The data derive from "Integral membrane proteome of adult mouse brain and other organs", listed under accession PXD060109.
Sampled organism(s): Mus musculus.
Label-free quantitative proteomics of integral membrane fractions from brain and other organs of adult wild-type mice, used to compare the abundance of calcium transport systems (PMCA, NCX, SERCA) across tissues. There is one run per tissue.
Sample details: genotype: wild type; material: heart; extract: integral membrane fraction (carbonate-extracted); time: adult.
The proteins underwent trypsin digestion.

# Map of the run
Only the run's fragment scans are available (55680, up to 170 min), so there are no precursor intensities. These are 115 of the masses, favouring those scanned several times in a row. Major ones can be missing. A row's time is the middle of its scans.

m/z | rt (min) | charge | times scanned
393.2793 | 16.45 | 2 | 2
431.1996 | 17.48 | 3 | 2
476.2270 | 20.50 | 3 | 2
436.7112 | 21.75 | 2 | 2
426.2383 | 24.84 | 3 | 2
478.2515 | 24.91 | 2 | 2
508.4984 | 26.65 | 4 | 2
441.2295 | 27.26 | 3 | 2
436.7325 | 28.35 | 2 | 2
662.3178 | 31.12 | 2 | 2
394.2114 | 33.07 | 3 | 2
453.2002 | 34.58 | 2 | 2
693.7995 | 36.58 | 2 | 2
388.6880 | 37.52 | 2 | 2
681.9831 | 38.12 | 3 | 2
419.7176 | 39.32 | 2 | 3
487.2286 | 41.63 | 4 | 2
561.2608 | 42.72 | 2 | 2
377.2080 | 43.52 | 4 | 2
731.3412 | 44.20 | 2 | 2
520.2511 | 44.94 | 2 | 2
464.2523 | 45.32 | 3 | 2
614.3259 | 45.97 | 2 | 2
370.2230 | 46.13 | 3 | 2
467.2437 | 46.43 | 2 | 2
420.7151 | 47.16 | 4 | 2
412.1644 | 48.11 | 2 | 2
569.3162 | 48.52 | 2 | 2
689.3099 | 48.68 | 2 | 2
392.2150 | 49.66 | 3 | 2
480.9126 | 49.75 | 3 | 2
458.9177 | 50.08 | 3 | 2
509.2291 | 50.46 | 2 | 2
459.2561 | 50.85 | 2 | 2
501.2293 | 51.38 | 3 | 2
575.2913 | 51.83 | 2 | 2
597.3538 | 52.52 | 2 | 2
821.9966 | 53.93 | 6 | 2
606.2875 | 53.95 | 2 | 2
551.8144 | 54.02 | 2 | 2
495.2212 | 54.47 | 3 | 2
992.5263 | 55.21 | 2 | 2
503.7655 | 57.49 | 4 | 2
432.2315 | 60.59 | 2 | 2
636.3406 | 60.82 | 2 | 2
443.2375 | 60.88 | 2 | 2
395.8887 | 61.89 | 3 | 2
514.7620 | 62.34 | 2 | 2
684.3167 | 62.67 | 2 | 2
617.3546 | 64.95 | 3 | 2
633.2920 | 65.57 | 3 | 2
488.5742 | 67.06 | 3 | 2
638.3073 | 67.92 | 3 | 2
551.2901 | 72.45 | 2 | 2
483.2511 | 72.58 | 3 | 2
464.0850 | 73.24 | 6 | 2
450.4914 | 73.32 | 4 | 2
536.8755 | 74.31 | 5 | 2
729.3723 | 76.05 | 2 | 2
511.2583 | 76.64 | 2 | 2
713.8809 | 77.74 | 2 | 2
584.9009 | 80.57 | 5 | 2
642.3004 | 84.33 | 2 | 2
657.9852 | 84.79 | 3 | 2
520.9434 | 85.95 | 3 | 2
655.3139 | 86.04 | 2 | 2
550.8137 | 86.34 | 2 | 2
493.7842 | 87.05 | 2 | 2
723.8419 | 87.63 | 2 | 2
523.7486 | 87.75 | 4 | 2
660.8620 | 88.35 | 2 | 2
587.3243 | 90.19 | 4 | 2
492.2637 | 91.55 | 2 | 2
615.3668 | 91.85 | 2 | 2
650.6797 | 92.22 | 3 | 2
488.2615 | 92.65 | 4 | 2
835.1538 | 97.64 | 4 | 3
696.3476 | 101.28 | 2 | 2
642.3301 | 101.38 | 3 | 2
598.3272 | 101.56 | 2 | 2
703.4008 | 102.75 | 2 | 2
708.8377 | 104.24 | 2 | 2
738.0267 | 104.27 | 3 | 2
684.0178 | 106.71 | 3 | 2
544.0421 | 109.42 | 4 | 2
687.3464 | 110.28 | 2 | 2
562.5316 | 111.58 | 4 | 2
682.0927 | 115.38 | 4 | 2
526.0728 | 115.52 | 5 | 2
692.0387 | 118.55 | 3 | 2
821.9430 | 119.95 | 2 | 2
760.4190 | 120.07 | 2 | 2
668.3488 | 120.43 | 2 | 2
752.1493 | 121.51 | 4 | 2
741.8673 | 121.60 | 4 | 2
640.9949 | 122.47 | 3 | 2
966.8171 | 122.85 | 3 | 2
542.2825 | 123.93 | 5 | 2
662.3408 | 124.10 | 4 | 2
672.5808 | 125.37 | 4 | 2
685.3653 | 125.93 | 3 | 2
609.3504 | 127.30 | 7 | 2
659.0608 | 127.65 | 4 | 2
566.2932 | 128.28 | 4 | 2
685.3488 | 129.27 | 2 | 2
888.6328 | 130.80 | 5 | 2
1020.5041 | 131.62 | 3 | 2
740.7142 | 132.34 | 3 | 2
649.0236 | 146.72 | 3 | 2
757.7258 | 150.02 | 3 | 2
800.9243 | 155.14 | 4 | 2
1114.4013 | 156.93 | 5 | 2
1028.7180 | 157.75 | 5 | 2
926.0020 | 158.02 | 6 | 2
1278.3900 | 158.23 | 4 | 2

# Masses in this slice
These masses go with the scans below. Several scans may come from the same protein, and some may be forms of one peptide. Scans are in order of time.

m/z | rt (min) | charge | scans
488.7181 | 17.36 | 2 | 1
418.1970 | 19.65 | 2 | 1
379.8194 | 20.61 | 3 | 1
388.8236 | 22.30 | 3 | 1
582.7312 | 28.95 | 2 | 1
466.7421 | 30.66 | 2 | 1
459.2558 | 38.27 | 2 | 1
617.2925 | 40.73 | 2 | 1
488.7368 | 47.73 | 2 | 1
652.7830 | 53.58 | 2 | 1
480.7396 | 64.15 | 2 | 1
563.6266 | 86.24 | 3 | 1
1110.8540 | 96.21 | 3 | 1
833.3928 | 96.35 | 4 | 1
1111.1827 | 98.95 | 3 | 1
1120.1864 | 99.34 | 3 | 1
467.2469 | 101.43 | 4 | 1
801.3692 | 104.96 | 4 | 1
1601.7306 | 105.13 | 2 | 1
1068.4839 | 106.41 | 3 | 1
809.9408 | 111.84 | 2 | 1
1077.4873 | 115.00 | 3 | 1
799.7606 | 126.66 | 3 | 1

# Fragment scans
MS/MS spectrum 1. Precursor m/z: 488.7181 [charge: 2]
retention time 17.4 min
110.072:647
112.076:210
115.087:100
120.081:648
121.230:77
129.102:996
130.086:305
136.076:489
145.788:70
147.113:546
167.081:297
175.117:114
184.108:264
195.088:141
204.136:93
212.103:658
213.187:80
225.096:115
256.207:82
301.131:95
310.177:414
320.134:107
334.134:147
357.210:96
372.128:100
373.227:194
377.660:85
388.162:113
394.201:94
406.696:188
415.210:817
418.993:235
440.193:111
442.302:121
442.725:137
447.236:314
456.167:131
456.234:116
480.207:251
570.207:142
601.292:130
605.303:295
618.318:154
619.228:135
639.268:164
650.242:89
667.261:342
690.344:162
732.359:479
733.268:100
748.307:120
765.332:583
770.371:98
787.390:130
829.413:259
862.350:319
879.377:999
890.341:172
Match: PNC(cam)GTHYK (confidence 99%)
From: Cytochrome c oxidase subunit 5B, mitochondrial (Cox5b, P19536)
Peak annotations: y1 147.113, y2 310.177, y3 447.236, y5 605.303, y6 765.332, y7 879.377, y7^2 440.193, b2 212.103, b6 667.261, b6^2 334.134, y1-H2O 129.102, y1-NH3 130.086, y6-NH3 748.307, y7-NH3 862.350, a2 184.108, a6 639.268, precursor-NH3^2 480.207, internal-HY 301.131, internal-C(cam)GTH 456.167, imm H 110.072, imm Y 136.076

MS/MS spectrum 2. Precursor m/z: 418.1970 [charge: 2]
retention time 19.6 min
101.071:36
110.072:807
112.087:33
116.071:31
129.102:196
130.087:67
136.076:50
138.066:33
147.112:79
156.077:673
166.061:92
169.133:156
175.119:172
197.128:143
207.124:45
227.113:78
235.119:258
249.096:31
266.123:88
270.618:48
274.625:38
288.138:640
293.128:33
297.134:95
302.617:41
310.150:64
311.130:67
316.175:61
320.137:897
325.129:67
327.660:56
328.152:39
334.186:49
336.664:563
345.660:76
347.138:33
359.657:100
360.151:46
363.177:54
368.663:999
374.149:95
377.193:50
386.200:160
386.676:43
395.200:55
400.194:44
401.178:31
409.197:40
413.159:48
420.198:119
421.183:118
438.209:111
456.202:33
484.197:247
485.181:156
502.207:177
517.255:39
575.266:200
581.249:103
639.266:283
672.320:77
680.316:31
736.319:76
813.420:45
Match: VPHQM(ox)AH (confidence 99%)
From: Cytochrome c oxidase subunit 5B, mitochondrial (Cox5b, P19536)
Peak annotations: y1 156.077, y2 227.113, y3 374.149, y4 502.207, y5 639.266, y5^2 320.137, y6 736.319, y6^2 368.663, b2 197.128, b3 334.186, b6 680.316, y1-H2O 138.066, y3-CH4SO 310.150, y4-CH4SO 438.209, y4-H2O 484.197, y4-NH3 485.181, y5-CH4SO 575.266, y5-CH4SO^2 288.138, y6-CH4SO 672.320, y6-CH4SO^2 336.664, y6-NH3^2 360.151, b3-H2O 316.175, a2 169.133, precursor-CH4SO^2 386.200, internal-PH-CO 207.124, internal-PH 235.119, internal-HQ 266.123, internal-QM(ox)A 347.138, internal-PHQ 363.177, internal-HQM(ox) 413.159, internal-PHQM(ox)A 581.249, imm Q 101.071, imm H 110.072

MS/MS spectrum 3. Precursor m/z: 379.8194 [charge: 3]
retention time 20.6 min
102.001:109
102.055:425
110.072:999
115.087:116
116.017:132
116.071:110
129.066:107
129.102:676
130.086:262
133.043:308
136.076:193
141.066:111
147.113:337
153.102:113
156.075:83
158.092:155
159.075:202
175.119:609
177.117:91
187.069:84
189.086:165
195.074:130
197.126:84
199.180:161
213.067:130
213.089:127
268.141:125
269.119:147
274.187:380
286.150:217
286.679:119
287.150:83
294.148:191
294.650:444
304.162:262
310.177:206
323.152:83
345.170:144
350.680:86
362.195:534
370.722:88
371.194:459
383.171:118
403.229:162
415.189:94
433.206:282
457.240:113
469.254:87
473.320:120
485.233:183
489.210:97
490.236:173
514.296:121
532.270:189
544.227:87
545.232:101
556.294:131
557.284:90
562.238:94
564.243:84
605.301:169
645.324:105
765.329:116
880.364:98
Relative to scan 1, this peptide measures about 161.01 Da heavier. Shared peaks include scan 1's y1, y2, y5 and y6.
Match: C(cam)PN(deam)C(cam)GTHYK (confidence 99%)
From: Cytochrome c oxidase subunit 5B, mitochondrial (Cox5b, P19536)
Peak annotations: y1 147.113, y2 310.177, y5 605.301, y6 765.329, y6^2 383.171, y7 880.364, y8^2 489.210, y1-H2O 129.102, y1-NH3 130.086, y5-H2O^2 294.148, a1 133.043, imm H 110.072, imm Y 136.076

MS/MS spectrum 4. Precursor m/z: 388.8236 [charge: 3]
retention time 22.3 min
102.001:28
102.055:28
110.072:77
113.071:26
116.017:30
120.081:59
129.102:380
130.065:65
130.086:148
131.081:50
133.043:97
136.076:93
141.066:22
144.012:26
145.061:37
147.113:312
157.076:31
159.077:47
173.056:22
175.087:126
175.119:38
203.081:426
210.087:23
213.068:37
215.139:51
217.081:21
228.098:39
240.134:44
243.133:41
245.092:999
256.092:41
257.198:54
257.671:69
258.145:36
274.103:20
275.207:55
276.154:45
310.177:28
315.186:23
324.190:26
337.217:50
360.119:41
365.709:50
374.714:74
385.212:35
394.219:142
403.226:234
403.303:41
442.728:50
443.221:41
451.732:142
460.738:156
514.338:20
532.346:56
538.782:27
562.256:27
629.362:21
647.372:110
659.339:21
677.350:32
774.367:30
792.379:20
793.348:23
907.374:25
Match: C(cam)PNC(cam)GT(fo)HYK (confidence 35%)
From: Cytochrome c oxidase subunit 5B, mitochondrial (Cox5b, P19536), if the peptide is right
Peak annotations: y1 147.113, y2 310.177, y7 907.374, y1-H2O 129.102, y1-NH3 130.086, a1 133.043, imm H 110.072, imm Y 136.076

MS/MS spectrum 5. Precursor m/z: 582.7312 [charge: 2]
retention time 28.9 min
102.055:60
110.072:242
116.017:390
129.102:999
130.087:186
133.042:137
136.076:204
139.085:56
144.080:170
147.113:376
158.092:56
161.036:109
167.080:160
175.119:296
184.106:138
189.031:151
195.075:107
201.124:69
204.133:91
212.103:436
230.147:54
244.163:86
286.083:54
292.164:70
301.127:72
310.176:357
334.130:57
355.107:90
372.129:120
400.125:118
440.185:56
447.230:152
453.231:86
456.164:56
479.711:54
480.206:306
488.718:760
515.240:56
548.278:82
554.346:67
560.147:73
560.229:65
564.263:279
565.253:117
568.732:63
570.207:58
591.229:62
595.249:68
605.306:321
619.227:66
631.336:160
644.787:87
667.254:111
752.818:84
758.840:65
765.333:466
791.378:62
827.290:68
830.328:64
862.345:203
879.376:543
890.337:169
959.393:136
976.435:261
Compared with scan 3, this peptide measures about 27.01 Da heavier. Shared peaks include scan 3's y1, y2, y5 and y6.
Match: (fo)-C(cam)PNC(cam)GTHYK (confidence 90%)
From: Cytochrome c oxidase subunit 5B, mitochondrial (Cox5b, P19536)
Peak annotations: y1 147.113, y2 310.176, y3 447.230, y4 548.278, y5 605.306, y6 765.333, y7 879.376, y7^2 440.185, y8 976.435, y8^2 488.718, b1 189.031, b2 286.083, b3 400.125, y1-H2O 129.102, y1-NH3 130.087, y2-H2O 292.164, y7-NH3 862.345, y8-NH3 959.393, y8-H2O^2 479.711, y8-NH3^2 480.206, a1 161.036, a3 372.129, internal-PN-CO 184.106, internal-PN 212.103, internal-HY 301.127, internal-C(cam)GTH 456.164, imm H 110.072, imm C(cam) 133.042, imm Y 136.076

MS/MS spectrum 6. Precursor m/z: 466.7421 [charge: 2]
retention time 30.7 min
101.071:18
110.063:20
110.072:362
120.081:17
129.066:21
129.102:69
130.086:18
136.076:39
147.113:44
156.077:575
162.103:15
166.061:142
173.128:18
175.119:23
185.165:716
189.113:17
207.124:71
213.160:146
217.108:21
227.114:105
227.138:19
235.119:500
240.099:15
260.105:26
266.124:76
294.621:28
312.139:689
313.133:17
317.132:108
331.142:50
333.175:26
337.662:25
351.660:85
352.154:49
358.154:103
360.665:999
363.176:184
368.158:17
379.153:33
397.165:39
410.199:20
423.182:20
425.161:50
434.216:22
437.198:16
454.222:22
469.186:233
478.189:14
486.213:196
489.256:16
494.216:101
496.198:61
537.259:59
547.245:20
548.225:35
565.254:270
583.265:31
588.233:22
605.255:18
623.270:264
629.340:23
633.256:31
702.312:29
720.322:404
Match: LVPHQMAH (confidence 99%)
From: Cytochrome c oxidase subunit 5B, mitochondrial (Cox5b, P19536)
Peak annotations: y1 156.077, y2 227.114, y3 358.154, y4 486.213, y5 623.270, y5^2 312.139, y6 720.322, y6^2 360.665, y7^2 410.199, b2 213.160, y4-NH3 469.186, y6-NH3^2 352.154, a2 185.165, internal-PH-CO 207.124, internal-PH 235.119, internal-QM 260.105, internal-HQ 266.124, internal-QMA 331.142, internal-PHQ 363.176, internal-HQM 397.165, internal-PHQM 494.216, internal-PHQMA 565.254, imm Q 101.071, imm H 110.072

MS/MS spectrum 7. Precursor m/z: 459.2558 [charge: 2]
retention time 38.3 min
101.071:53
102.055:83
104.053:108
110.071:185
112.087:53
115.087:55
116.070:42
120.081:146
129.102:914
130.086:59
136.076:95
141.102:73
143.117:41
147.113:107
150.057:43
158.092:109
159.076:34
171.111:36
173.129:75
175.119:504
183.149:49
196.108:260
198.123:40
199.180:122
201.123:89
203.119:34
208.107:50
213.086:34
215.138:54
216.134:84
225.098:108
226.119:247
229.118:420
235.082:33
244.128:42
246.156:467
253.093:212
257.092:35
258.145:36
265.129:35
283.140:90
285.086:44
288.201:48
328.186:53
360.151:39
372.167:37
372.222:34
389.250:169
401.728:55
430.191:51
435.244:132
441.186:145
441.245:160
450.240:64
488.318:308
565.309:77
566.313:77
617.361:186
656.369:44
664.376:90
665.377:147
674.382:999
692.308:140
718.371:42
Match: (fo)-SKGEVTLR (confidence 70%); S(fo)KGEVTLR (confidence 15%)
The peaks do not settle the modification site.
From: H-2 class I histocompatibility antigen, D-B alpha chain (H2-D1, P01899) (or a close relative)
Peak annotations for the first candidate: y1 175.119, y2 288.201, y3 389.250, y4 488.318, y5 617.361, y6 674.382, b2 244.128, b4 430.191, y1-NH3 158.092, y3-NH3 372.222, y6-H2O 656.369, b2-H2O 226.119, b3-H2O 283.140, a2 216.134, imm E 102.055, imm R-NH3 112.087

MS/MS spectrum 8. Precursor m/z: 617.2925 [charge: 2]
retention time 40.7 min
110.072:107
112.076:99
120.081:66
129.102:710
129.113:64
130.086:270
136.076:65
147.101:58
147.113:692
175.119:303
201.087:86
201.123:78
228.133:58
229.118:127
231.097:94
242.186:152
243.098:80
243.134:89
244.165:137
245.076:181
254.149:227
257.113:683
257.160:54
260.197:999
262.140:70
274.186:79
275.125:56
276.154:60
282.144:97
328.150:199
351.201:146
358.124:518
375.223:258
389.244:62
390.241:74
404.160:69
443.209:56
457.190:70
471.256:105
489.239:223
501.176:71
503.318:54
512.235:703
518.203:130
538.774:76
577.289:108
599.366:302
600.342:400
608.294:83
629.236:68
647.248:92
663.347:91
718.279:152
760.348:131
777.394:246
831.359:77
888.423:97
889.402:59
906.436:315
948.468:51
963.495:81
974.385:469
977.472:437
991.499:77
Match: (fo)-EVAENC(cam)KDIK (confidence 90%)
From: Isocitrate dehydrogenase [NAD] subunit alpha, mitochondrial (Idh3a, Q9D6R2)
Peak annotations: y1 147.113, y2 260.197, y3 375.223, y4 503.318, y5 663.347, y6 777.394, y7 906.436, y8 977.472, y8^2 489.239, y9^2 538.774, b2 257.113, b3 328.150, b4 457.190, b8 974.385, y1-H2O 129.102, y1-NH3 130.086, y2-H2O 242.186, y7-H2O 888.423, y7-NH3 889.402, a2 229.118, internal-AE 201.087, internal-C(cam)KD 404.160, internal-NC(cam)KD 518.203

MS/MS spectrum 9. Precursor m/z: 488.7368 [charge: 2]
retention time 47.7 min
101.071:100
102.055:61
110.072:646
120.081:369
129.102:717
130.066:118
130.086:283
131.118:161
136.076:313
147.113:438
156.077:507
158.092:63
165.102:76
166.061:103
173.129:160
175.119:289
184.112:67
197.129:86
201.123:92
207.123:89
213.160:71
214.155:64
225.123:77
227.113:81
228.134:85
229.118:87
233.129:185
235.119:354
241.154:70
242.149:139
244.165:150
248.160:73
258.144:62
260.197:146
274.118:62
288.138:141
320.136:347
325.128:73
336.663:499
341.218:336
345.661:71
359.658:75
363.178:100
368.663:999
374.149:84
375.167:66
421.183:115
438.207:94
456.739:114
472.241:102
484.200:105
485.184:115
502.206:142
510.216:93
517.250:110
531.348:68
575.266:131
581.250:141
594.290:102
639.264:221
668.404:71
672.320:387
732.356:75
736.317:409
Compared with scan 2, this peptide measures about 141.08 Da heavier. Shared peaks include scan 2's y1, y2, y3, y4, y5, y5^2, y6 and y6^2.
Match: (fo)-LVPHQM(ox)AH (confidence 85%)
From: Cytochrome c oxidase subunit 5B, mitochondrial (Cox5b, P19536)
Peak annotations: y1 156.077, y2 227.113, y3 374.149, y4 502.206, y5 639.264, y5^2 320.136, y6 736.317, y6^2 368.663, b2 241.154, y4-CH4SO 438.207, y4-NH3 485.184, y5-CH4SO 575.266, y5-CH4SO^2 288.138, y6-CH4SO 672.320, y6-CH4SO^2 336.663, a2 213.160, precursor-CH4SO^2 456.739, internal-PHQ 363.178, internal-PHQM(ox)A 581.250, imm Q 101.071, imm H 110.072

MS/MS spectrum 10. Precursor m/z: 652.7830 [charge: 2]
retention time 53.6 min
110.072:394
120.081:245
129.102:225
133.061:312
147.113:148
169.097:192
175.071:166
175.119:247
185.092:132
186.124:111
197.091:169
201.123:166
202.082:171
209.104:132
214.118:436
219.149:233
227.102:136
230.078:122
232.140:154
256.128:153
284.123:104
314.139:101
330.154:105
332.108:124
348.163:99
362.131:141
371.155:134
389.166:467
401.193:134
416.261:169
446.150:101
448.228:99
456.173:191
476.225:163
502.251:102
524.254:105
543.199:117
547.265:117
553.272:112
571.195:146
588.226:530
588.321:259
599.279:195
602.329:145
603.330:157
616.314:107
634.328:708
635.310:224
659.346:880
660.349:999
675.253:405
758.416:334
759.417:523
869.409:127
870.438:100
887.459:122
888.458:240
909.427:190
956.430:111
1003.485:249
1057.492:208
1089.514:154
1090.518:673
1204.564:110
Match: SSVDIQSPEGGDN (confidence 99%)
From: Glycophorin-A (Gypa, P14220)
Peak annotations: y1 133.061, y4 362.131, y6 588.226, y7 675.253, b2 175.071, b4 389.166, b5 502.251, y2-H2O 230.078, y6-NH3 571.195, b3-H2O 256.128, b4-H2O 371.155

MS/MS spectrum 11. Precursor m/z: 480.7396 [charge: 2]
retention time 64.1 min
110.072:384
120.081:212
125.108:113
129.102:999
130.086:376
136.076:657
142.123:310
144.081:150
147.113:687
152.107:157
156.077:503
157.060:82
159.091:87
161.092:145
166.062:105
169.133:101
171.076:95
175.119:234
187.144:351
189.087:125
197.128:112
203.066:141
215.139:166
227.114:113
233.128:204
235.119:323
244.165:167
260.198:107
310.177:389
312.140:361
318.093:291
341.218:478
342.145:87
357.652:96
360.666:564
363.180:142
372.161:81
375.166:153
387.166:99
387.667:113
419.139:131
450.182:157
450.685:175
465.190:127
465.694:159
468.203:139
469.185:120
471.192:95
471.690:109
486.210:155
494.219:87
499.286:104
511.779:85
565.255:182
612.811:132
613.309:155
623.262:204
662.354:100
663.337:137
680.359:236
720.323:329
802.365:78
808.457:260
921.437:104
Relative to scan 9, this peptide measures about 15.99 Da lighter. Shared peaks include scan 9's y1 and y2. Moved by the same mass, divided by the ion's charge: that scan's y4 to 486.210, y5^2 to 312.140, y6 to 720.323, y6^2 to 360.666.
Match: (fo)-LVPHQMAH (confidence 90%)
From: Cytochrome c oxidase subunit 5B, mitochondrial (Cox5b, P19536)
Peak annotations: y1 156.077, y2 227.114, y4 486.210, y5^2 312.140, y6 720.323, y6^2 360.666, y4-H2O 468.203, y4-NH3 469.185, y7-NH3 802.365, internal-PHQ 363.180, internal-PHQM 494.219, internal-PHQMA 565.255, imm H 110.072

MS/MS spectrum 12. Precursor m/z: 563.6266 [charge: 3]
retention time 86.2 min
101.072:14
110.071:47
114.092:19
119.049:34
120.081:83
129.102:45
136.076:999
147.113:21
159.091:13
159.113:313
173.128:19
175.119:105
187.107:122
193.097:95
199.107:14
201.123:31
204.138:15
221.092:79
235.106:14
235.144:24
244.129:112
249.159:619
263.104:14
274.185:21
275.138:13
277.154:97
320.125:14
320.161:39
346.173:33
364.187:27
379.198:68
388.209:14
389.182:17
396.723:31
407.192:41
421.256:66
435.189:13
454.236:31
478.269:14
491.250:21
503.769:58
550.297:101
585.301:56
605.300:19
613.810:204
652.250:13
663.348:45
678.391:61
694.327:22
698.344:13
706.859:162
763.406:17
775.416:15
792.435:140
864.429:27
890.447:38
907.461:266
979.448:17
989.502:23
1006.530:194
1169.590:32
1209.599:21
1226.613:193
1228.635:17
Match: YISVGYVDNKEFVR (confidence 99%)
From: H-2 class I histocompatibility antigen, D-B alpha chain (H2-D1, P01899) (or a close relative)
Peak annotations: y1 175.119, y2 274.185, y3 421.256, y4 550.297, y5 678.391, y6 792.435, y6^2 396.723, y7 907.461, y7^2 454.236, y8 1006.530, y8^2 503.769, y9 1169.590, y9^2 585.301, y10 1226.613, y10^2 613.810, y11^2 663.348, y12^2 706.859, y13^2 763.406, b2 277.154, b3 364.187, y6-NH3 775.416, y6-NH3^2 388.209, y8-NH3 989.502, y10-NH3 1209.599, y10-NH3^2 605.300, y12-NH3^2 698.344, b3-H2O 346.173, a2 249.159, internal-SV-CO 159.113, internal-IS-CO 173.128, internal-SV 187.107, internal-GY-CO 193.097, internal-IS 201.123, internal-GY 221.092, internal-SVG 244.129, internal-VGY 320.161, internal-SVGY 407.192, internal-GYVD 435.189, imm F 120.081, imm Y 136.076

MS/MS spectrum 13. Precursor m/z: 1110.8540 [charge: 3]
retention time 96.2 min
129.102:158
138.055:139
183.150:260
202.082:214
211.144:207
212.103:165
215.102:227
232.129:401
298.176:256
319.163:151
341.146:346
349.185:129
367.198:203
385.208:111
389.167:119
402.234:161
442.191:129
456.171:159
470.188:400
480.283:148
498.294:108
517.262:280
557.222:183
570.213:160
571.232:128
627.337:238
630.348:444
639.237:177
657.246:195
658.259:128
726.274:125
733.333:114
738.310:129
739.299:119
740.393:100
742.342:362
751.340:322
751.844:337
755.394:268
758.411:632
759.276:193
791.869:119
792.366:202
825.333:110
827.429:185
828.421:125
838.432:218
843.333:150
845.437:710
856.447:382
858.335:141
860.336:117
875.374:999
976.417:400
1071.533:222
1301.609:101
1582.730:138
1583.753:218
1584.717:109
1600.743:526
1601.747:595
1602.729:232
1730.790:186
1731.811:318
Match: KSSVDIQSPEGGDNSVPLSSIEQTPNEESSNV (confidence 90%)
From: Glycophorin-A (Gypa, P14220)
Peak annotations: y2 232.129, y3 319.163, y8 875.374, y9 976.417, b4 402.234, b5 517.262, b6 630.348, b7 758.411, b8 845.437, b10 1071.533, b15^2 751.340, b16 1600.743, y2-NH3 215.102, y4-NH3 389.167, b4-NH3 385.208, b7-H2O 740.393, b8-H2O 827.429, b15-H2O^2 742.342, b16-H2O 1582.730, b16-H2O^2 791.869, b16-NH3^2 792.366, internal-PL-CO 183.150, internal-NS 202.082, internal-PL 211.144, internal-PN 212.103, internal-PLS 298.176, internal-PNE 341.146, internal-QSPE 442.191, internal-PEGGD 456.171, internal-PNEE 470.188, internal-PLSSI 498.294, internal-PNEES 557.222, internal-PEGGDN 570.213, internal-PLSSIE 627.337, b15^2 isotope 751.844, b16 isotope 1601.747

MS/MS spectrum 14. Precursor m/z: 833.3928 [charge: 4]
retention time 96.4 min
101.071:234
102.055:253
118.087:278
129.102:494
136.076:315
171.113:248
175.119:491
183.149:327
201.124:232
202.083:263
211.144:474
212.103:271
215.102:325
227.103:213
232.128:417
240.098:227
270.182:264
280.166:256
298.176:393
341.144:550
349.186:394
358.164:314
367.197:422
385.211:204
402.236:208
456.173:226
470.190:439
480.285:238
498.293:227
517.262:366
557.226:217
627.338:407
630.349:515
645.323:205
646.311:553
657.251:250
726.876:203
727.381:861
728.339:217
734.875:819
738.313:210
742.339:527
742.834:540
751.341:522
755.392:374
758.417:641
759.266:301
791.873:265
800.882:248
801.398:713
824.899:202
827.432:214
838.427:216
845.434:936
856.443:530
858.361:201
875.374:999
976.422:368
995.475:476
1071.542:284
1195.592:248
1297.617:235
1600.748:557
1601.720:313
The same neutral mass as scan 13, in a different charge state and at about the same time. Shared peaks include scan 13's b7, b8, b10, b15^2, b16, y2, y8 and y9.
Match: KSSVDIQSPEGGDNSVPLSSIEQTPNEESSNV (confidence 90%)
From: Glycophorin-A (Gypa, P14220)
Peak annotations: y1 118.087, y2 232.128, y8 875.374, y9 976.422, b4 402.236, b5 517.262, b6 630.349, b7 758.417, b8 845.434, b10 1071.542, b15^2 751.341, b16 1600.748, b16^2 800.882, y2-NH3 215.102, y8-NH3 858.361, b4-NH3 385.211, b8-H2O 827.432, b15-H2O^2 742.339, b15-NH3^2 742.834, b16-H2O^2 791.873, internal-PLS-H2O 280.166, internal-PLS 298.176, internal-PNE 341.144, internal-PEGGD 456.173, internal-PNEE 470.190, internal-PLSSI 498.293, internal-PNEES 557.226, internal-PLSSIE 627.338, imm Q 101.071, imm E 102.055

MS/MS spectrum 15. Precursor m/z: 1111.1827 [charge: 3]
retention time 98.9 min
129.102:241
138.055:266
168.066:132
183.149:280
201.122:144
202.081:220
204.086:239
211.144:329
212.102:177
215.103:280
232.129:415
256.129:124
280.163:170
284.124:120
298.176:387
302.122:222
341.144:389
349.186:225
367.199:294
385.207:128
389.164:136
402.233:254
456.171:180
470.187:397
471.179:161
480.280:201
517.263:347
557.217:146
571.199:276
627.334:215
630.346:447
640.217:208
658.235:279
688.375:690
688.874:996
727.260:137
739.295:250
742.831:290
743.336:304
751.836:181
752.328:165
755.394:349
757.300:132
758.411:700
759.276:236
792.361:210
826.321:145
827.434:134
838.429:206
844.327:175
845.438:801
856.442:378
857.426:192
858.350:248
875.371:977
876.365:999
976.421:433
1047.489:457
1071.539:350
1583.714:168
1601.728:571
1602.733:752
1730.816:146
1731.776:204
Compared with scan 14, the neutral mass is about 0.98 Da heavier. Recurring here: that scan's b5, b6, b7, b8, b10, y2, y8 and y9. Shifted by that mass, divided by the ion's charge: that scan's b15^2 to 751.836, b16 to 1601.728.
Match: KSSVDIQSPEGGDN(deam)SVPLSSIEQTPNEESSNV (confidence 80%)
From: Glycophorin-A (Gypa, P14220), if the peptide is right
Peak annotations: y2 232.129, y8 875.371, y9 976.421, y16 1730.816, b4 402.233, b5 517.263, b6 630.346, b7 758.411, b8 845.438, b10 1071.539, b15^2 751.836, b16 1601.728, y2-NH3 215.103, y4-NH3 389.164, y8-NH3 858.350, b4-NH3 385.207, b8-H2O 827.434, b15-H2O^2 742.831, b16-H2O 1583.714, b16-H2O^2 792.361, internal-PLS-H2O 280.163, internal-PEG 284.124, internal-PLS 298.176, internal-PNE 341.144, internal-PEGGD 456.171, internal-PNEE 470.187, internal-PNEES 557.217, internal-PEGGDN(deam) 571.199, internal-PLSSIE 627.334, b15-H2O^2 isotope 743.336, b16 isotope 1602.733

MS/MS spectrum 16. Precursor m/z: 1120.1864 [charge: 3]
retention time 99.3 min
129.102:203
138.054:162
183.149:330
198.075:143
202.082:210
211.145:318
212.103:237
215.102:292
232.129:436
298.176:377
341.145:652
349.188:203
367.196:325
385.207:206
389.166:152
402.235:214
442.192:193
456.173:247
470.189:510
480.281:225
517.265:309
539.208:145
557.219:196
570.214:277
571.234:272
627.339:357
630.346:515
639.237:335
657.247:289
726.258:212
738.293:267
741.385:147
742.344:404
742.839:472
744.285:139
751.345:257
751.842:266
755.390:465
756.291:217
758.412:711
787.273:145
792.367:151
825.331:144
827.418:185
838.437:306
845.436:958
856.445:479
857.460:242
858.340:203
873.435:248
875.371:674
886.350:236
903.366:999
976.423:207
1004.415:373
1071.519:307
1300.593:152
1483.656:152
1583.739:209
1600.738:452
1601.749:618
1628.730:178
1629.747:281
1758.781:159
Match: KSSVDIQSPEGGDNSVPLS(fo)SIEQTPNEESSNV (confidence 10%); KSSVDIQSPEGGDNSVPLSS(fo)IEQTPNEESSNV (confidence 10%); KSSVDIQSPEGGDNSVPLSSIEQTPNEES(fo)SNV (confidence 5%); KSSVDIQSPEGGDNSVPLSSIEQTPNEESS(fo)NV (confidence 5%)
The peaks do not settle the modification site.
From: Glycophorin-A (Gypa, P14220), if the peptide is right
Peak annotations for the first candidate: y2 232.129, y8 875.371, y9 976.423, y16 1758.781, b4 402.235, b5 517.265, b6 630.346, b7 758.412, b8 845.436, b10 1071.519, b13 1300.593, b15^2 751.345, b16 1600.738, y2-NH3 215.102, y4-NH3 389.166, y8-NH3 858.340, b4-NH3 385.207, b7-NH3 741.385, b8-H2O 827.418, b15-H2O 1483.656, b15-H2O^2 742.344, b15-NH3^2 742.839, b16-NH3 1583.739, b16-NH3^2 792.367, internal-PNE 341.145, internal-QSPE 442.192, internal-PEGGD 456.173, internal-PNEE 470.189, internal-PNEES 557.219, internal-PEGGDN 570.214, b15^2 isotope 751.842, b16 isotope 1601.749

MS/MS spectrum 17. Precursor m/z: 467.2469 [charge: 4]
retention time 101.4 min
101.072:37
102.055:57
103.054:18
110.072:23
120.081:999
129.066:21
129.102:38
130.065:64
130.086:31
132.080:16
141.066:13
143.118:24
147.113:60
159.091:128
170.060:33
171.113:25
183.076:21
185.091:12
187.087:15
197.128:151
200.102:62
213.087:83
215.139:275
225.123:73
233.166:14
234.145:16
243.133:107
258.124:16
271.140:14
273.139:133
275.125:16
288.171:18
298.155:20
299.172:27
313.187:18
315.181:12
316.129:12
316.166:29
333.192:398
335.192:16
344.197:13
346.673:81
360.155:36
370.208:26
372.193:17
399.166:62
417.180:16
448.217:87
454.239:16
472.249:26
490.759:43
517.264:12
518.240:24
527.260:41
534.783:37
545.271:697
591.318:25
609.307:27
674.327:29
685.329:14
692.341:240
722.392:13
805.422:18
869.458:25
Match: VAQAWELAQFIHHTSK (confidence 99%)
From: Sphingomyelin phosphodiesterase 2 (Smpd2, O70572)
Peak annotations: y1 147.113, y2 234.145, y3 335.192, y4 472.249, y5 609.307, y6 722.392, y9^2 534.783, y10^2 591.318, b2 171.113, b3 299.172, b4 370.208, b6 685.329, b8 869.458, y1-H2O 129.102, y1-NH3 130.086, y4-H2O 454.239, a2 143.118, internal-AQA 271.140, internal-LAQ 313.187, imm Q 101.072, imm E 102.055, imm H 110.072, imm F 120.081, imm W 159.091

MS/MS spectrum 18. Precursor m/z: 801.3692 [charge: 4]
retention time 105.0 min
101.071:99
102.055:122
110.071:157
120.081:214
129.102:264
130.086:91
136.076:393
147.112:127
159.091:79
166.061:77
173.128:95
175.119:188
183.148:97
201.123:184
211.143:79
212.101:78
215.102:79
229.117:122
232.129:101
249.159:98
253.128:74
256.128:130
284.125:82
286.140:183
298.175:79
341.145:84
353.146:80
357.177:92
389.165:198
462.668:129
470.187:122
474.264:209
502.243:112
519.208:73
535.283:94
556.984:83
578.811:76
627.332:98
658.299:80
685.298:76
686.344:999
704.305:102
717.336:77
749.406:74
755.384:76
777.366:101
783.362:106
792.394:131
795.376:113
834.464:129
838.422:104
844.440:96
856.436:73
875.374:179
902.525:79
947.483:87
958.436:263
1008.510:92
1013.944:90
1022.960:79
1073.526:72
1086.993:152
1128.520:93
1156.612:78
Against scan 13, this peptide measures about 128.09 Da lighter. Recurring here: scan 13's y2 and y8. Shifted by that mass: that scan's b5 to 389.165 (b4 here), b6 to 502.243 (b5 here), b8 to 717.336 (b7 here).
Match: SSVDIQSPEGGDNSVPLSSIEQTPNEESSNV (confidence 60%)
From: Glycophorin-A (Gypa, P14220), if the peptide is right
Peak annotations: y2 232.129, y8 875.374, b4 389.165, b5 502.243, b7 717.336, y2-NH3 215.102, b3-H2O 256.128, imm Q 101.071, imm E 102.055

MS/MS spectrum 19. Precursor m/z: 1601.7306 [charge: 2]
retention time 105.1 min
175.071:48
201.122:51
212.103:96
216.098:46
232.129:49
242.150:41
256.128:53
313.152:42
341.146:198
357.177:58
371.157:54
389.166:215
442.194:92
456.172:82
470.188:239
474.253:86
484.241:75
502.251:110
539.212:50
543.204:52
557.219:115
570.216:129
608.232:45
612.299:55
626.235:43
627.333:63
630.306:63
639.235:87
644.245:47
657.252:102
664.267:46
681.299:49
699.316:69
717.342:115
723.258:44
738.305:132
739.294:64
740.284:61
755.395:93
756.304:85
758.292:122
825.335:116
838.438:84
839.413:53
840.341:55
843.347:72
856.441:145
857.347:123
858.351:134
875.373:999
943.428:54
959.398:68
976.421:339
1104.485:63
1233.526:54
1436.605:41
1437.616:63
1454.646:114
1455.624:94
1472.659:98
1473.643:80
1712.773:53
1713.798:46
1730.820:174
Compared with scan 13, the neutral mass is about 128.09 Da lighter. Recurring here: that scan's y2, y8 and y9. Moved by the same mass: scan 13's b5 to 389.166 (b4 here), b6 to 502.251 (b5 here), b7 to 630.306 (b6 here), b8 to 717.342 (b7 here), b10 to 943.428 (b9 here).
Match: SSVDIQSPEGGDNSVPLSSIEQTPNEESSNV (confidence 90%)
From: Glycophorin-A (Gypa, P14220)
Peak annotations: y2 232.129, y6 664.267, y8 875.373, y9 976.421, y10 1104.485, y11 1233.526, y16 1730.820, b2 175.071, b4 389.166, b5 502.251, b6 630.306, b7 717.342, b9 943.428, b15 1472.659, y8-NH3 858.351, y9-NH3 959.398, y16-H2O 1712.773, y16-NH3 1713.798, b3-H2O 256.128, b4-H2O 371.157, b5-H2O 484.241, b6-H2O 612.299, b15-H2O 1454.646, b15-NH3 1455.624, a5 474.253, internal-LS 201.122, internal-PN 212.103, internal-QS 216.098, internal-IQ 242.150, internal-QSP 313.152, internal-PNE 341.146, internal-DIQ 357.177, internal-QSPE 442.194, internal-PEGGD 456.172, internal-PNEE 470.188, internal-PNEES 557.219, internal-PEGGDN 570.216, internal-PLSSIE 627.333

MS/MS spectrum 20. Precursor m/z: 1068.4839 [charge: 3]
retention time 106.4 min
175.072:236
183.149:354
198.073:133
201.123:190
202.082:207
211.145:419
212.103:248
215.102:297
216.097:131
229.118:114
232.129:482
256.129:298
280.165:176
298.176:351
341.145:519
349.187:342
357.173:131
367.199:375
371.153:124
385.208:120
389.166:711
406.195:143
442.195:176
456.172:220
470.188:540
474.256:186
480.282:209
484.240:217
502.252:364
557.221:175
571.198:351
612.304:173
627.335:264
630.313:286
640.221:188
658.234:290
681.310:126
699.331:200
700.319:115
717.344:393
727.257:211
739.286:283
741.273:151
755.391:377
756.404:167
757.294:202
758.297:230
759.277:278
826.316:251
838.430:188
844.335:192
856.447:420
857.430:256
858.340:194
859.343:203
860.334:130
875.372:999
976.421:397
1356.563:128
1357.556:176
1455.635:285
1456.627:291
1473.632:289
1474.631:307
Compared with scan 19, this peptide measures about 0.98 Da heavier. Shared peaks include that scan's b2, b4, b5, b6, b7, y2, y8 and y9. Shifted by that mass: scan 19's b15 to 1473.632.
Match: SSVDIQSPEGGDN(deam)SVPLSSIEQTPNEESSNV (confidence 85%)
From: Glycophorin-A (Gypa, P14220)
Peak annotations: y2 232.129, y4 406.195, y8 875.372, y9 976.421, b2 175.072, b4 389.166, b5 502.252, b6 630.313, b7 717.344, b15 1473.632, y2-NH3 215.102, y8-NH3 858.340, b3-H2O 256.129, b4-H2O 371.153, b5-H2O 484.240, b6-H2O 612.304, b7-H2O 699.331, b7-NH3 700.319, b14-H2O 1356.563, b14-NH3 1357.556, b15-H2O 1455.635, b15-NH3 1456.627, a5 474.256, internal-PLS-H2O 280.165, internal-PLS 298.176, internal-PNE 341.145, internal-PLSS 385.208, internal-QSPE 442.195, internal-PEGGD 456.172, internal-PNEE 470.188, internal-PNEES 557.221, internal-PEGGDN(deam) 571.198, internal-PLSSIE 627.335, y8-NH3 isotope 859.343, b15 isotope 1474.631

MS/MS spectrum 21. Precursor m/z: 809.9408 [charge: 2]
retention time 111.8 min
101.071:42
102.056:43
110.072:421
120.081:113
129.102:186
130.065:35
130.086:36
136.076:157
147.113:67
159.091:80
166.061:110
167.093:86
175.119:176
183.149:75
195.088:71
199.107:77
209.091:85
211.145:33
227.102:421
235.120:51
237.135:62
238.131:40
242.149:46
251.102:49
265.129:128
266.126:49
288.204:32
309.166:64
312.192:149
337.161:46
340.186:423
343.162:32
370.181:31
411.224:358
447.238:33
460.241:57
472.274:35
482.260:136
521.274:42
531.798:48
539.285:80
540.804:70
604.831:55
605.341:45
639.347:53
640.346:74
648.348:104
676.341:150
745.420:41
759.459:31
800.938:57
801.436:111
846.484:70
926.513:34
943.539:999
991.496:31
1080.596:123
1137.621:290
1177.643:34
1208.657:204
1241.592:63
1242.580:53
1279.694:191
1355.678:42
Match: (fo)-TPIAAGHPSMNLLLR (confidence 85%)
From: Isocitrate dehydrogenase [NAD] subunit alpha, mitochondrial (Idh3a, Q9D6R2)
Peak annotations: y1 175.119, y2 288.204, y6 759.459, y7 846.484, y8 943.539, y8^2 472.274, y9 1080.596, y9^2 540.804, y10 1137.621, y11 1208.657, y11^2 604.831, y12 1279.694, y12^2 640.346, y14^2 745.420, b2 227.102, b3 340.186, b4 411.224, b5 482.260, b6 539.285, b7 676.341, y8-NH3 926.513, y9-H2O^2 531.798, b2-H2O 209.091, b6-H2O 521.274, a1 102.056, a2 199.107, a3 312.192, a7 648.348, precursor-H2O^2 800.938, internal-GH-CO 167.093, internal-PI-CO 183.149, internal-GH 195.088, internal-PI 211.145, internal-HP 235.120, internal-AGH 266.126, internal-AAGH 337.161, imm H 110.072

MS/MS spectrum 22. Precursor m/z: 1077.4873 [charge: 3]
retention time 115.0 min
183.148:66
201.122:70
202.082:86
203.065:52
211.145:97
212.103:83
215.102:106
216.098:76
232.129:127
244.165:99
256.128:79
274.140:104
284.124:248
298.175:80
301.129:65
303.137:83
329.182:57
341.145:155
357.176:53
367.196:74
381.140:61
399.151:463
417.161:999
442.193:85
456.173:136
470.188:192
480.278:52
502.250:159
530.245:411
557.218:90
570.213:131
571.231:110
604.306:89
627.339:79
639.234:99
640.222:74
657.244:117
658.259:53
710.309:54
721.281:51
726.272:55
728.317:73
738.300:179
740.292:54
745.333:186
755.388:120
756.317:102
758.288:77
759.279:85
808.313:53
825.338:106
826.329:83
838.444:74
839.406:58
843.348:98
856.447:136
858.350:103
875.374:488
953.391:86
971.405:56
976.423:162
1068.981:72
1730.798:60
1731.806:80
Match: (fo)-SSVDIQSPEGGDNSVPLSSIEQTPNEESSNV (confidence 35%)
From: Glycophorin-A (Gypa, P14220), if the peptide is right
Peak annotations: y2 232.129, y8 875.374, y9 976.423, y16 1730.798, b2 203.065, b4 417.161, b5 530.245, b7 745.333, y2-NH3 215.102, y8-NH3 858.350, b3-H2O 284.124, b4-H2O 399.151, b7-NH3 728.317, a3 274.140, a5 502.250, internal-PL-CO 183.148, internal-LS 201.122, internal-NS 202.082, internal-PL 211.145, internal-PN 212.103, internal-QS 216.098, internal-PLS 298.175, internal-IQS 329.182, internal-PNE 341.145, internal-DIQ 357.176, internal-QSPE 442.193, internal-PEGGD 456.173, internal-PNEE 470.188, internal-PNEES 557.218, internal-PEGGDN 570.213, y16 isotope 1731.806

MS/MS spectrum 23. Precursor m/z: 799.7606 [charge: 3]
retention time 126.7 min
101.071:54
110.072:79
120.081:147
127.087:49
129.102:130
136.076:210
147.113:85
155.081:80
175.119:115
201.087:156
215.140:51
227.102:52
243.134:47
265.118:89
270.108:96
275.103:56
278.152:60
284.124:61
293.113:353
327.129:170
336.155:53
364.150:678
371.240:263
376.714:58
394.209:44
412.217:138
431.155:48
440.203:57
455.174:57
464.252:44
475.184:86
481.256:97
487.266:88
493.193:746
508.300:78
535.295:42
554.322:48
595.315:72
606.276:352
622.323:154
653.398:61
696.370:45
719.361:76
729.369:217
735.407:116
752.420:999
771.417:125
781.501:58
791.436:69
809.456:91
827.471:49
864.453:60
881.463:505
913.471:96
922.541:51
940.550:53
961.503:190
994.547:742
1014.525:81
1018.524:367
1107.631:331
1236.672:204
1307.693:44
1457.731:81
Match: AGGVQTVTLIPGDGIGPEISASVMK (confidence 90%)
From: Isocitrate dehydrogenase [NAD] subunit alpha, mitochondrial (Idh3a, Q9D6R2)
Peak annotations: y1 147.113, y2 278.152, y4 464.252, y5 535.295, y6 622.323, y7 735.407, y8 864.453, y9 961.503, y9^2 481.256, y10 1018.524, y15 1457.731, y15^2 729.369, b9 827.471, b10 940.550, y1-H2O 129.102, b7-H2O 595.315, b8-H2O 696.370, b9-H2O 809.456, b10-H2O 922.541, a2 101.071

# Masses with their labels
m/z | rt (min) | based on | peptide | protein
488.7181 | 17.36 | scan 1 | PNC(cam)GTHYK | Cox5b
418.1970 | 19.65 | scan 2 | VPHQM(ox)AH | Cox5b
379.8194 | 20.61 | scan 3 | C(cam)PN(deam)C(cam)GTHYK | Cox5b
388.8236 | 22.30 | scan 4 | C(cam)PNC(cam)GT(fo)HYK (only a guess) | Cox5b, if the peptide is right
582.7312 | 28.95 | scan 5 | (fo)-C(cam)PNC(cam)GTHYK | Cox5b
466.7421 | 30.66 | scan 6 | LVPHQMAH | Cox5b
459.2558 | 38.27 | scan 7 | (fo)-SKGEVTLR (site uncertain) | H2-D1 (or a close relative)
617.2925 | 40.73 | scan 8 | (fo)-EVAENC(cam)KDIK | Idh3a
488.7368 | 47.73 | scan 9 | (fo)-LVPHQM(ox)AH | Cox5b
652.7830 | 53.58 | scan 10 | SSVDIQSPEGGDN | Gypa
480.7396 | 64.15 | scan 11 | (fo)-LVPHQMAH | Cox5b
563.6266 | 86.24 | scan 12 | YISVGYVDNKEFVR | H2-D1 (or a close relative)
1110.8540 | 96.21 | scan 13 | KSSVDIQSPEGGDNSVPLSSIEQTPNEESSNV | Gypa
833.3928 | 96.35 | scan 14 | KSSVDIQSPEGGDNSVPLSSIEQTPNEESSNV | Gypa
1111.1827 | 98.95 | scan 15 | KSSVDIQSPEGGDN(deam)SVPLSSIEQTPNEESSNV (uncertain) | Gypa, if the peptide is right
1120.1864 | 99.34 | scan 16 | KSSVDIQSPEGGDNSVPLS(fo)SIEQTPNEESSNV (only a guess) | Gypa, if the peptide is right
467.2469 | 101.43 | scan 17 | VAQAWELAQFIHHTSK | Smpd2
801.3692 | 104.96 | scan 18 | SSVDIQSPEGGDNSVPLSSIEQTPNEESSNV (uncertain) | Gypa, if the peptide is right
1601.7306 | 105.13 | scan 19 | SSVDIQSPEGGDNSVPLSSIEQTPNEESSNV | Gypa
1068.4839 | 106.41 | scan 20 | SSVDIQSPEGGDN(deam)SVPLSSIEQTPNEESSNV | Gypa
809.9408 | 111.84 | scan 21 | (fo)-TPIAAGHPSMNLLLR | Idh3a
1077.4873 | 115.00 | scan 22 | (fo)-SSVDIQSPEGGDNSVPLSSIEQTPNEESSNV (only a guess) | Gypa, if the peptide is right
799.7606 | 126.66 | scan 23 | AGGVQTVTLIPGDGIGPEISASVMK | Idh3a

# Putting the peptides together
- Scans 1, 2, 3, 5, 6, 9 and 11: 4 peptides of Cytochrome c oxidase subunit 5B, mitochondrial (Cox5b, P19536). These scans cover residues 112-128 of its 128 residues. Scan 4 may belong here too.
- Scans 7 and 12: 2 peptides of H-2 class I histocompatibility antigen, D-B alpha chain (H2-D1, P01899). These scans cover residues 46-59 and 219-226 of its 362 residues. Each could also come from a close relative.
- Scans 8, 21 and 23: 3 peptides of Isocitrate dehydrogenase [NAD] subunit alpha, mitochondrial (Idh3a, Q9D6R2). These scans cover residues 28-52, 101-115 and 217-226 of its 366 residues.
- Scans 10, 13, 14, 19 and 20: 3 peptides of Glycophorin-A (Gypa, P14220). These scans cover residues 137-168 of its 168 residues. Scans 15, 16, 18 and 22 may belong here too.